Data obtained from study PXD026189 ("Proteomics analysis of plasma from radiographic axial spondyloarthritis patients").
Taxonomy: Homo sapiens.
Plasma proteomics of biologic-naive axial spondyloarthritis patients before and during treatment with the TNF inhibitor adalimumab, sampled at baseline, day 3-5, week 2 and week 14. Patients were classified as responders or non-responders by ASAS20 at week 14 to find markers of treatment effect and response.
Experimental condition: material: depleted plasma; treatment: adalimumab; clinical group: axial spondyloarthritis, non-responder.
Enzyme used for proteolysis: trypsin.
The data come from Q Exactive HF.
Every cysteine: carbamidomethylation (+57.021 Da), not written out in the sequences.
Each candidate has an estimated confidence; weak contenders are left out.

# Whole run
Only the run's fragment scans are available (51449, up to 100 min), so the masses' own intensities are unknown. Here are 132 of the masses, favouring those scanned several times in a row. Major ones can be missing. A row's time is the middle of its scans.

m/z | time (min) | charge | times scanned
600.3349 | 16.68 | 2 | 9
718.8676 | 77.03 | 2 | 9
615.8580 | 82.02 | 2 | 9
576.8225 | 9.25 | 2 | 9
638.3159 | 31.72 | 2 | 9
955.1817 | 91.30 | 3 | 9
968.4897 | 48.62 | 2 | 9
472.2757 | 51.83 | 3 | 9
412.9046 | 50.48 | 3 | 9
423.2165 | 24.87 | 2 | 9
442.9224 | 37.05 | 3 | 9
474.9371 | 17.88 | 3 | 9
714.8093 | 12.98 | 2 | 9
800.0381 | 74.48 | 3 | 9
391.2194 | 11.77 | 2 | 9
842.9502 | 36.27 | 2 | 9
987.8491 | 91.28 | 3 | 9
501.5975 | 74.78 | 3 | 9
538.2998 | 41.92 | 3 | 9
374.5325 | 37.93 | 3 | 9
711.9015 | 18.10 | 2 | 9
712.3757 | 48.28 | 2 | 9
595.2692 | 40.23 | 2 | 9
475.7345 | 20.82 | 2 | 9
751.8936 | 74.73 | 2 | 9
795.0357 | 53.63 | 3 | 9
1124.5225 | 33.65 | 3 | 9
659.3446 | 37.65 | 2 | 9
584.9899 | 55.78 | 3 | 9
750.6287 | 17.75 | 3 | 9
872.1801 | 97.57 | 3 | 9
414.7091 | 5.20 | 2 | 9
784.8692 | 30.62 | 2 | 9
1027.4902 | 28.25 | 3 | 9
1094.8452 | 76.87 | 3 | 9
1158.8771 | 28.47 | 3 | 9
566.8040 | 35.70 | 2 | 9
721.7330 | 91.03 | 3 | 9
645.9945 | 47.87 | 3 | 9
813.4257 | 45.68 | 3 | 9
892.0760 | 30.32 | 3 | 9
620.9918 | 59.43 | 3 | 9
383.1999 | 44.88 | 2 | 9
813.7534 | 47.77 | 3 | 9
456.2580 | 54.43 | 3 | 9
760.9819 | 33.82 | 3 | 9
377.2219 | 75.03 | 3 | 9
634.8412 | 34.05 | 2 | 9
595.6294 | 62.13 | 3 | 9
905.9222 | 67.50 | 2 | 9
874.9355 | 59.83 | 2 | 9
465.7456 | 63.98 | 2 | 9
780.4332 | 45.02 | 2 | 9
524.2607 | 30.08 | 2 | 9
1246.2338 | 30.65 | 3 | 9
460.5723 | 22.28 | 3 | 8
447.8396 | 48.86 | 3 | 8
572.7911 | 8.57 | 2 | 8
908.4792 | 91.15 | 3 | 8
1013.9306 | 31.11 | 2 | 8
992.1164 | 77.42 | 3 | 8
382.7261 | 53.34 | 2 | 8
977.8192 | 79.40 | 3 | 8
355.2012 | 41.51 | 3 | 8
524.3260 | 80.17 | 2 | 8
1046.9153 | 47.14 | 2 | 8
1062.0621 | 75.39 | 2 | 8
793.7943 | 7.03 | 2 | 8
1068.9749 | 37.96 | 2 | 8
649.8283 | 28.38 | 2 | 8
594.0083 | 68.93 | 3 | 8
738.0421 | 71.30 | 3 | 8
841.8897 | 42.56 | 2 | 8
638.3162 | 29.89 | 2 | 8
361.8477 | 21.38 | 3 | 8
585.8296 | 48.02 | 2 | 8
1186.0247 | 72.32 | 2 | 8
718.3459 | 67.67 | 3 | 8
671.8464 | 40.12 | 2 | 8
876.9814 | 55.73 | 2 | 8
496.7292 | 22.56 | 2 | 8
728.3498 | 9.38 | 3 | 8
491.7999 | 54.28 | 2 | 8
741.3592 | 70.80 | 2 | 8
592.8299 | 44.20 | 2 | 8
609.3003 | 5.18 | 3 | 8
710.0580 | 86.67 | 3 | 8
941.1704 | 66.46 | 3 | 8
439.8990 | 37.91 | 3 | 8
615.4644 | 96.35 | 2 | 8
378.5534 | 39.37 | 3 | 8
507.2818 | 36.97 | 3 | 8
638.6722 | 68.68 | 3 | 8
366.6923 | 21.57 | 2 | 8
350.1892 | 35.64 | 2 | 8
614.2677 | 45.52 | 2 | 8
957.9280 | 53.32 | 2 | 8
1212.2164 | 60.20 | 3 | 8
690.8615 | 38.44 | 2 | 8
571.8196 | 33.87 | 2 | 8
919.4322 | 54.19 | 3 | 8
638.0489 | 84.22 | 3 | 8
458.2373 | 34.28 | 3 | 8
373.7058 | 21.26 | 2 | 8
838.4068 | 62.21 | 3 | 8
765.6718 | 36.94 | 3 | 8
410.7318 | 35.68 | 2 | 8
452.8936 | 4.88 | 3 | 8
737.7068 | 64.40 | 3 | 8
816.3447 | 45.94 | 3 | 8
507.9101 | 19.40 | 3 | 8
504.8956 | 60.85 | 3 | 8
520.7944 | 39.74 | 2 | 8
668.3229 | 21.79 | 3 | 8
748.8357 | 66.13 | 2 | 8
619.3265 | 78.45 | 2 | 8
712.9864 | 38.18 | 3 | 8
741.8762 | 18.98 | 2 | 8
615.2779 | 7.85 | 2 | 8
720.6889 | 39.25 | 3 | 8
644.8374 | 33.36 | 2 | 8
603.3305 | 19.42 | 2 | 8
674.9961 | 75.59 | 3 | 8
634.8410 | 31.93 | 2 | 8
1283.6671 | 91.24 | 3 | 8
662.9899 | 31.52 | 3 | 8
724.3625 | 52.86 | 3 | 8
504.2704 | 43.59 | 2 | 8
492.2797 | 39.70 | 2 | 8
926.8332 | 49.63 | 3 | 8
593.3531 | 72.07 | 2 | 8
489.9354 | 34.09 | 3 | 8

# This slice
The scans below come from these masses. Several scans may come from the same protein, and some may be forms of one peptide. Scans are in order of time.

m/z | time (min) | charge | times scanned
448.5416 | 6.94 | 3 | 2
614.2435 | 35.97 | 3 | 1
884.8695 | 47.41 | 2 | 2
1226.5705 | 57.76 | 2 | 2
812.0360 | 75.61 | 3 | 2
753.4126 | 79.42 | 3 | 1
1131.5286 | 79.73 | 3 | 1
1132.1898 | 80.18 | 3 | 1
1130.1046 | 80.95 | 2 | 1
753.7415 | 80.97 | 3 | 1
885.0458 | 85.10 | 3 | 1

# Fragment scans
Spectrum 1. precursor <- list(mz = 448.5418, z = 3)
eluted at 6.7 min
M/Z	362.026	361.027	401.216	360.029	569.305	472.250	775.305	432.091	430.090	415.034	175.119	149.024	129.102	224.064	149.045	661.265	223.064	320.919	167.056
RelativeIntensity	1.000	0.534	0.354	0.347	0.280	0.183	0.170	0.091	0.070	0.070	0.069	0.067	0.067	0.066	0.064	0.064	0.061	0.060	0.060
Putative IDs:
- TRECNNPAPQ(deam)R (confidence 0.98)
Protein: Complement component C6 (C6, P13671)
Annotated peaks: 175.119: y1, 401.216: y3, 472.250: y4, 569.305: y5, 661.265: b5, 775.305: b6

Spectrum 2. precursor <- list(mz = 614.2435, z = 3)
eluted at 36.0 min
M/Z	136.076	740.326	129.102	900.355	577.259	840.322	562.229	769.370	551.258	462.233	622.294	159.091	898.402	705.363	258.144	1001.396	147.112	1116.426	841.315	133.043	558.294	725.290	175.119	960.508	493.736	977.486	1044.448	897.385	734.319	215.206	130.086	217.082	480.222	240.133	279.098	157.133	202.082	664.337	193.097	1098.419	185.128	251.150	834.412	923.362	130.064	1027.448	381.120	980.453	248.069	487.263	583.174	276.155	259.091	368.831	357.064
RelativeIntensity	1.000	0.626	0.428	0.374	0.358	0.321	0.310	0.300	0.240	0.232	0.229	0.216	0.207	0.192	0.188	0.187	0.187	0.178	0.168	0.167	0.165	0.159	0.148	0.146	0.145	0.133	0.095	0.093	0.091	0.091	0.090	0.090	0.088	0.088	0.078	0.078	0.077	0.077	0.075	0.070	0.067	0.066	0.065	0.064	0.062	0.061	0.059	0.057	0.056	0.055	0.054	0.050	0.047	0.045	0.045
Putative IDs:
- KESCGYDTCYDWEK (confidence 0.99)
Protein: Complement component C6 (C6, P13671)
Annotated peaks: 129.102: y1-18, 130.086: y1-17, 133.043: immonium C(cam), 136.076: immonium Y, 147.112: y1, 159.091: immonium W, 217.082: int. ES, 240.133: b2-18, 248.069: int. SC, 258.144: b2, 276.155: y2, 279.098: int. YD, 381.120: int. CGY, 462.233: y3, 562.229: b5, 577.259: y4, 725.290: b6, 740.326: y5, 840.322: b7, 900.355: y6, 923.362: b8-18, 1001.396: y7, 1098.419: y8-18, 1116.426: y8

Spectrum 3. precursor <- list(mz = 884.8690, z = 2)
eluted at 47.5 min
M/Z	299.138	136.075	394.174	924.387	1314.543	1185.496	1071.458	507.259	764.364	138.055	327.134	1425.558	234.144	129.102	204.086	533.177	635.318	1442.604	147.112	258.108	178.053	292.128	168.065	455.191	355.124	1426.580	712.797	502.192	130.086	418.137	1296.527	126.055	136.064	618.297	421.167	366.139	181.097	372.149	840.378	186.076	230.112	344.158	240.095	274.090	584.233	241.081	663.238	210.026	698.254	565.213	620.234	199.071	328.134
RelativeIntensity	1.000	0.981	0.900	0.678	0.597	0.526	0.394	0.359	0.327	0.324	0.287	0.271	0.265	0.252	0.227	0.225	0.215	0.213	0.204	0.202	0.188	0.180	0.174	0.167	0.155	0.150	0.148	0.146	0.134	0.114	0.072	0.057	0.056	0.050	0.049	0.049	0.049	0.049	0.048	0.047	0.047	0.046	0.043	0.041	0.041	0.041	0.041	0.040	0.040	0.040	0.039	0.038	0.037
Putative IDs:
- YYQENFCEQICSK (confidence 0.99)
Protein: Complement component C6 (C6, P13671)
Annotated peaks: 129.102: y1-18, 130.086: y1-17, 136.075: immonium Y, 147.112: y1, 230.112: int. QE-28, 234.144: y2, 240.095: int. QE-18, 258.108: int. QE, 292.128: int. YQ, 299.138: a2, 327.134: b2, 372.149: int. QEN, 394.174: y3, 418.137: int. CEQ, 421.167: int. YQE, 455.191: b3, 507.259: y4, 584.233: b4, 618.297: y5-17, 635.318: y5, 712.797: y11-18(2+), 764.364: y6, 924.387: y7, 1071.458: y8, 1185.496: y9, 1296.527: y10-18, 1314.543: y10, 1425.558: y11-17, 1442.604: y11

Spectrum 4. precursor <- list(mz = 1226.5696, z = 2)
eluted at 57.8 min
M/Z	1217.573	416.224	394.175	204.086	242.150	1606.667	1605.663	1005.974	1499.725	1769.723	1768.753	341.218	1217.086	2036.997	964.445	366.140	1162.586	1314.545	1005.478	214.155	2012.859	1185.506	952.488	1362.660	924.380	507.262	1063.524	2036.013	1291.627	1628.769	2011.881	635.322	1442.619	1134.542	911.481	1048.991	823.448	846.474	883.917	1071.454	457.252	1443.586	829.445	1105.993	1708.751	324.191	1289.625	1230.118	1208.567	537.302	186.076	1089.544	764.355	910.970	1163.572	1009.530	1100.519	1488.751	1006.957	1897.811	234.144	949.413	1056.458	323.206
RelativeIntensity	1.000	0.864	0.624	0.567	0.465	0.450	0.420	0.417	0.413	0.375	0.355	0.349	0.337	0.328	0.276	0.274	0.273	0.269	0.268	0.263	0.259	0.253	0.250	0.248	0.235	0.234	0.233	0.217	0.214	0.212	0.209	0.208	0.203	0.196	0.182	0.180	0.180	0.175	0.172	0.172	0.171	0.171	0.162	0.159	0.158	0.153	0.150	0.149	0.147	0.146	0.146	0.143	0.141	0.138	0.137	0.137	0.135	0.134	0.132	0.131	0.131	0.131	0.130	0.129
Relative to scan 3, this peptide measures about 683.40 Da heavier. Shared peaks include scan 3's y3, y4, y5, y6, y7, y8, y9 and y10.
Putative IDs:
- QIVVDKYYQ(deam)ENFCEQICSK (confidence 0.98)
Protein: Complement component C6 (C6, P13671)
Annotated peaks: 214.155: a2, 234.144: y2, 242.150: b2, 323.206: b3-18, 324.191: b3-17, 341.218: b3, 394.175: y3, 507.262: y4, 537.302: b5-18, 635.322: y5, 764.355: y6, 829.445: b7-17, 846.474: b7, 924.380: y7, 949.413: y14(2+), 964.445: b15-18(2+), 1009.530: b8, 1056.458: y16(2+), 1071.454: y8, 1105.993: y17(2+), 1185.506: y9, 1217.573: precursor-18(2+), 1314.545: y10, 1443.586: y11, 1606.667: y12, 1769.723: y13, 1897.811: y14, 2012.859: y15

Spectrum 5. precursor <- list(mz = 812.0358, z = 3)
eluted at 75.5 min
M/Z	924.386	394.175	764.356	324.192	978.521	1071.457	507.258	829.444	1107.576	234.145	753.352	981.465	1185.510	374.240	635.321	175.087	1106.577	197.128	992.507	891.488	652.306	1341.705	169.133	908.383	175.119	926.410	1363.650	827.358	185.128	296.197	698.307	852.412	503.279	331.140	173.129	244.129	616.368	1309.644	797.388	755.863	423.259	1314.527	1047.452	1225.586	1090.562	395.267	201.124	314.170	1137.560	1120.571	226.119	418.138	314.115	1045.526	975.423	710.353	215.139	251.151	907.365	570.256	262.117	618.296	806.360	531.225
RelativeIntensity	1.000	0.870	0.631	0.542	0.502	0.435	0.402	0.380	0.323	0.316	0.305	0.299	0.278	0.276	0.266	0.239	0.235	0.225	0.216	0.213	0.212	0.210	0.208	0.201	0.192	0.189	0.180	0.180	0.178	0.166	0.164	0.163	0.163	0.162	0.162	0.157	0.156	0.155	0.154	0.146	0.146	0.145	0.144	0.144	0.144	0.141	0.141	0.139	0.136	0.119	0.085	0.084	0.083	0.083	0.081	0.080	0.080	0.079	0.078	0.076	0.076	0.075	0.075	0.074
Compared with scan 4, this peptide measures about 18.04 Da lighter. The peaks in common include scan 4's y2, y3, y4, y5, y6, y7, y8 and y9.
Putative IDs:
- (pyro)-QIVVDKYYQENFCEQICSK (confidence 0.90)
Protein: Complement component C6 (C6, P13671)
Annotated peaks: 197.128: a2, 234.145: y2, 244.129: int. DK, 262.117: int. NF, 296.197: a3, 314.170: int. VVD, 324.192: b3, 394.175: y3, 395.267: a4, 418.138: int. CEQ, 423.259: b4, 507.258: y4, 531.225: int. CEQI, 570.256: int. DKYY, 618.296: y5-17, 635.321: y5, 755.863: b12(2+), 764.356: y6, 806.360: precursor-17(3+), 827.358: b13-17(2+), 829.444: b7, 907.365: y7-17, 924.386: y7, 992.507: b8, 1047.452: y16-17(2+), 1071.457: y8, 1120.571: b9, 1185.510: y9, 1363.650: b11

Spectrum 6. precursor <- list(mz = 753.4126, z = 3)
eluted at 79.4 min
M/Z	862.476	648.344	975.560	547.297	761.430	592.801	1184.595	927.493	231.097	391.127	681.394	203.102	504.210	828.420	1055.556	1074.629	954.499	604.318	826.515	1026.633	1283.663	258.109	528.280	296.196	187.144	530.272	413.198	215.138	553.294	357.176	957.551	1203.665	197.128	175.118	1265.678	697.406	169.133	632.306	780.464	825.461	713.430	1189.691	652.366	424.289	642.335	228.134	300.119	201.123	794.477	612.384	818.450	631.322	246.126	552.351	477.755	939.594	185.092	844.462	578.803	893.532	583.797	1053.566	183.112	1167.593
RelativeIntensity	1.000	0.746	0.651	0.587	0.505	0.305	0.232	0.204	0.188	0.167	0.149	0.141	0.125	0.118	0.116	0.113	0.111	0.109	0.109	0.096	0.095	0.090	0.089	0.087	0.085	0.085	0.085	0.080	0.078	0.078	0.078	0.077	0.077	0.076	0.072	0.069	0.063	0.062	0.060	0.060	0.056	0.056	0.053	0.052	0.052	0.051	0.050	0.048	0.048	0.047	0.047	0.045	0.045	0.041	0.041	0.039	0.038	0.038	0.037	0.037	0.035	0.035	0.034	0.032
Putative IDs:
- TECIKPVVQEVLTITPFQR (confidence 0.99)
Protein: Complement component C6 (C6, P13671)
Annotated peaks: 169.133: int. PV-28, 175.118: y1, 187.144: int. LT-28, 197.128: int. PV, 203.102: a2, 215.138: int. LT, 228.134: int. VQ, 231.097: b2, 258.109: int. QE, 296.196: int. PVV, 357.176: int. VQE, 391.127: b3, 424.289: int. KPVV, 504.210: b4, 528.280: b9(2+), 530.272: y4-17, 547.297: y4, 553.294: int. PVVQE, 583.797: b10-18(2+), 592.801: b10(2+), 631.322: y5-17, 632.306: b5, 642.335: b11(2+), 648.344: y5, 652.366: int. PVVQEV, 761.430: y6, 828.420: b7, 844.462: y7-18, 862.476: y7, 927.493: b8, 957.551: y8-18, 975.560: y8, 1055.556: b9, 1074.629: y9, 1184.595: b10, 1203.665: y10, 1283.663: b11

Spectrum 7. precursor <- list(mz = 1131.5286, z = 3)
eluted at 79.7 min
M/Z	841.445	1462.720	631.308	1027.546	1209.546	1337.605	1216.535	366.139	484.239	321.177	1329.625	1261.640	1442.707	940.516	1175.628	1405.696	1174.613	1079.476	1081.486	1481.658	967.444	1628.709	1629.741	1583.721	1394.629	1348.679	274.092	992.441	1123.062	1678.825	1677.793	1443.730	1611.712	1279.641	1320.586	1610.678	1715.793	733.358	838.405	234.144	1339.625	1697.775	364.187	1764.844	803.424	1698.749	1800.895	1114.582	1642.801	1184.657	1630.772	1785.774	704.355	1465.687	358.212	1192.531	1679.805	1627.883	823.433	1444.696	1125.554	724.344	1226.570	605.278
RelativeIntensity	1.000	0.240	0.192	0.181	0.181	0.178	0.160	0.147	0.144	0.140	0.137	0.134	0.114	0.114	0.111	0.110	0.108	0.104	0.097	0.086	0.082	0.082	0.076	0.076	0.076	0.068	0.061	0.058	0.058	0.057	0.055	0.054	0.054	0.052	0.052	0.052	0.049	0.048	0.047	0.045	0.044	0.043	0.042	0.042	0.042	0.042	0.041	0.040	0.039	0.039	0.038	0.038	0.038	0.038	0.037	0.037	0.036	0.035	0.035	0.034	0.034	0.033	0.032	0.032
Putative IDs:
- DLTSLGHNENQQGSFSSQGGSSFSVPIFYSSK (confidence 0.99)
Protein: Complement component C6 (C6, P13671)
Annotated peaks: 234.144: y2, 321.177: y3, 358.212: int. PIF, 364.187: y6-17(2+), 484.239: y4, 605.278: b11(2+), 631.308: y5, 823.433: y7-18, 838.405: b8, 841.445: y7, 940.516: y8, 967.444: b9, 1027.546: y9, 1081.486: b10, 1174.613: y10, 1192.531: b11-17, 1209.546: b11, 1261.640: y11, 1320.586: b12-17, 1337.605: b12, 1348.679: y12, 1394.629: b13, 1405.696: y13, 1444.696: y14-18, 1462.720: y14, 1481.658: b14, 1611.712: b15-17, 1630.772: y31-17(2+), 1764.844: y17, 1785.774: b17-17

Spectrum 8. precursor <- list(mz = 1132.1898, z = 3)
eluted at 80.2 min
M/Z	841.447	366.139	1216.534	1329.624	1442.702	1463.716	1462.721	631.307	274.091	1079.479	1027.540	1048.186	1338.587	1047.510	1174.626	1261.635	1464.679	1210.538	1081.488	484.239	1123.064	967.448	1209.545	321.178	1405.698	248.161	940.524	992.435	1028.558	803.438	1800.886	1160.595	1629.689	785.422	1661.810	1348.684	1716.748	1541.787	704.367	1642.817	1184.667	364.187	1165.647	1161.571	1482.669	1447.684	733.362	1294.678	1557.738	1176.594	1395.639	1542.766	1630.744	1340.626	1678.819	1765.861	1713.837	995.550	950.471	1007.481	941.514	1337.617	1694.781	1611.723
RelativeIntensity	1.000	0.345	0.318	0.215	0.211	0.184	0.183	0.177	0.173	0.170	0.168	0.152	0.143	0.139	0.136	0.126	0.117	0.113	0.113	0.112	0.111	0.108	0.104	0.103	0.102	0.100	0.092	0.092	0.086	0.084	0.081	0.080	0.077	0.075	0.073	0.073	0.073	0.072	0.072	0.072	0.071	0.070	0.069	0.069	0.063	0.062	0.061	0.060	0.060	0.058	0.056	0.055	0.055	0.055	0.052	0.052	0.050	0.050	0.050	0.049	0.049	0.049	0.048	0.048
Putative IDs:
- DLTSLGHNENQ(deam)QGSFSSQGGSSFSVPIFYSSK picked at isotope +1 (confidence 0.85)
- other (confidence 0.15)
Protein: Complement component C6 (C6, P13671)
Annotated peaks: 321.178: y3, 364.187: y6-17(2+), 484.239: y4, 631.307: y5, 841.447: y7, 940.524: y8, 967.448: b9, 1027.540: y9, 1081.488: b10, 1174.626: y10, 1210.538: b11, 1261.635: y11, 1338.587: b12, 1348.684: y12, 1395.639: b13, 1405.698: y13, 1462.721: y14, 1463.716: y14 13C, 1482.669: b14, 1611.723: b15-18, 1629.689: b15, 1630.744: y31-18(2+), 1716.748: b16

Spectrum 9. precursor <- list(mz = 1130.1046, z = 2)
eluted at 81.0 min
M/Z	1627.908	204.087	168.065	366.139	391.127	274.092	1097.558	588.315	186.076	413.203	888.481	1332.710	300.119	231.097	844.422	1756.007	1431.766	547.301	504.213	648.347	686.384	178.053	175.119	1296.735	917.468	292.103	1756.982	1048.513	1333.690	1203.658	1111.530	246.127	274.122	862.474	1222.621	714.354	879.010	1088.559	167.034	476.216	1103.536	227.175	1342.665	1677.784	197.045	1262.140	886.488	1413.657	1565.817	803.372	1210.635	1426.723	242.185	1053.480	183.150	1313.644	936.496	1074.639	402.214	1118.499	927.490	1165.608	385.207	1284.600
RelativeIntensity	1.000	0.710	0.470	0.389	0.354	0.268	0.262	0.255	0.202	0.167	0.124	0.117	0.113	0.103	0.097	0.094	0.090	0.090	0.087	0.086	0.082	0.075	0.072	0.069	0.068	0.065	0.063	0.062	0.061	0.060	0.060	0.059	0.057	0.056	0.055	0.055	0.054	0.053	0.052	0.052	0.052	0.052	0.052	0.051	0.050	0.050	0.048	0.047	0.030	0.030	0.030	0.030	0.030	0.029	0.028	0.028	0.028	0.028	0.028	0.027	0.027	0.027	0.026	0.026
Relative to scan 6, the neutral mass is about 0.98 Da heavier. Shared peaks include scan 6's b4, b8, y1, y4, y5, y7, y9 and y10.
Putative IDs:
- TECIKPVVQ(deam)EVLTITPFQR (confidence 0.99)
Protein: Complement component C6 (C6, P13671)
Annotated peaks: 175.119: y1, 231.097: b2, 391.127: b3, 402.214: int. CIK, 476.216: a4, 504.213: b4, 547.301: y4, 648.347: y5, 862.474: y7, 927.490: b8, 1074.639: y9, 1203.658: y10, 1332.710: y11, 1431.766: y12, 1627.908: y14, 1756.007: y15

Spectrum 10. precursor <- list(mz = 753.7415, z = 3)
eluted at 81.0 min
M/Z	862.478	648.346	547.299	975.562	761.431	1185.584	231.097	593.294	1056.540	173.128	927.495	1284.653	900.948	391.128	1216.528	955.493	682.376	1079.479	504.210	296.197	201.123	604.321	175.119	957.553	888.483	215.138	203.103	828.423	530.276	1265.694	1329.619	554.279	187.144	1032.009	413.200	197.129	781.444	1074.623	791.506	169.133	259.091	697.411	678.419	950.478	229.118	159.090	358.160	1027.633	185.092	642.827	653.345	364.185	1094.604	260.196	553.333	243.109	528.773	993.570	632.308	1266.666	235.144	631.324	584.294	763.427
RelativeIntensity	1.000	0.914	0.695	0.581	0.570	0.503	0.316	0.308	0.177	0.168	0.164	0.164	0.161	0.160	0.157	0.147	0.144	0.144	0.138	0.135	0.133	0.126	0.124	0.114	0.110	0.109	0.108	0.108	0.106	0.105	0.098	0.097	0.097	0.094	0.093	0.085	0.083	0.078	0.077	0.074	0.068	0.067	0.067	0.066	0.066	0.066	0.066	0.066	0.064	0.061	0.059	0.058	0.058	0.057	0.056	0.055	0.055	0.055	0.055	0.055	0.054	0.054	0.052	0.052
The same neutral mass as scan 9, at another charge and at about the same time. The peaks in common include that scan's b3, b4, b8, y1, y4, y5, y7 and y9.
Putative IDs:
- TECIKPVVQ(deam)EVLTITPFQR (confidence 0.99)
Protein: Complement component C6 (C6, P13671)
Annotated peaks: 169.133: int. PV-28, 175.119: y1, 187.144: int. LT-28, 197.129: int. PV, 201.123: int. VQ(deam)-28, 203.103: a2, 215.138: int. LT, 229.118: int. VQ(deam), 231.097: b2, 259.091: int. Q(deam)E, 296.197: int. PVV, 358.160: int. VQ(deam)E, 391.128: b3, 504.210: b4, 528.773: b9(2+), 530.276: y4-17, 547.299: y4, 554.279: int. PVVQ(deam)E, 584.294: b10-18(2+), 593.294: b10(2+), 631.324: y5-17, 632.308: b5, 642.827: b11(2+), 648.346: y5, 761.431: y6, 828.423: b7, 862.478: y7, 927.495: b8, 957.553: y8-18, 975.562: y8, 1056.540: b9, 1074.623: y9, 1185.584: b10, 1284.653: b11

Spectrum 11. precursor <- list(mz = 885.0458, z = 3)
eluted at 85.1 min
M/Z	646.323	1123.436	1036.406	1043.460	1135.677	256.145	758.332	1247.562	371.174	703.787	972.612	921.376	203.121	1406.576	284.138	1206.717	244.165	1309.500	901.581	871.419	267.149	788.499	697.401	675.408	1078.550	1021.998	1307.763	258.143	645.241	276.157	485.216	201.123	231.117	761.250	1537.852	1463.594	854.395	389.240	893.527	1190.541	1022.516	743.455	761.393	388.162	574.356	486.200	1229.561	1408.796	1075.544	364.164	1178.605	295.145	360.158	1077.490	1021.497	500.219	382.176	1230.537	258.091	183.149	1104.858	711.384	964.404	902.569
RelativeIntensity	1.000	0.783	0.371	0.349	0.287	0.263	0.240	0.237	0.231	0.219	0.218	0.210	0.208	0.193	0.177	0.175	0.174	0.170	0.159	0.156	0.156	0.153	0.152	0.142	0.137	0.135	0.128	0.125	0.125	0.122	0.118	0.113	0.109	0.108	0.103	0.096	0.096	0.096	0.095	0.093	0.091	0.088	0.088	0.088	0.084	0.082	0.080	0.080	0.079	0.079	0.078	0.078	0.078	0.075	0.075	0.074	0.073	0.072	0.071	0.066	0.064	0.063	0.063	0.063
Putative IDs:
- CPINCLLGDFGPWSDCDPCIEK (confidence 0.99)
Protein: Complement component C6 (C6, P13671)
Annotated peaks: 256.145: int. PW-28, 258.091: b2, 258.143: y2-18, 276.157: y2, 284.138: int. PW, 371.174: b3, 388.162: int. INC, 389.240: y3, 485.216: b4, 486.200: int. PWSD, 500.219: int. PCIE, 645.241: b5, 646.323: y5, 703.787: y11(2+), 711.384: int. PINCLL, 758.332: b6, 761.250: int. PWSDCD, 854.395: b7-17, 871.419: b7, 921.376: y7, 1036.406: y8, 1043.460: b9, 1123.436: y9, 1190.541: b10, 1229.561: b11-18, 1230.537: b11-17, 1247.562: b11, 1309.500: y10, 1406.576: y11, 1463.594: y12
Probably mixed in: MVETTAYALLTSLNLK, charge 2, m/z 884.48; its peaks: 231.117: b2, 360.158: b3, 574.356: y5, 675.408: y6, 972.612: y9, 1135.677: y10, 1307.763: y12, 1408.796: y13, 1537.852: y14

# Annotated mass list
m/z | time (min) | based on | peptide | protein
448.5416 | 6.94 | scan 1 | TRECNNPAPQ(deam)R | C6
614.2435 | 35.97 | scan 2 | KESCGYDTCYDWEK | C6
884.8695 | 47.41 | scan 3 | YYQENFCEQICSK | C6
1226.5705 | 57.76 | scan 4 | QIVVDKYYQ(deam)ENFCEQICSK | C6
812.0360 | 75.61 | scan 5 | (pyro)-QIVVDKYYQENFCEQICSK | C6
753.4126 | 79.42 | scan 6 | TECIKPVVQEVLTITPFQR | C6
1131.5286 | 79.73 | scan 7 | DLTSLGHNENQQGSFSSQGGSSFSVPIFYSSK | C6
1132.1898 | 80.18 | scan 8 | DLTSLGHNENQ(deam)QGSFSSQGGSSFSVPIFYSSK picked at isotope +1 | C6
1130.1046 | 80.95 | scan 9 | TECIKPVVQ(deam)EVLTITPFQR | C6
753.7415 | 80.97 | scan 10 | TECIKPVVQ(deam)EVLTITPFQR | C6
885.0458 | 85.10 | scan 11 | CPINCLLGDFGPWSDCDPCIEK | C6

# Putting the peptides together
- Scans 1, 2, 3, 4, 5, 6, 7, 8, 9, 10 and 11: 7 peptides of Complement component C6 (C6, P13671). These scans cover residues 49-67, 78-99, 257-288, 586-596, 702-720 and 859-872 of its 934 residues.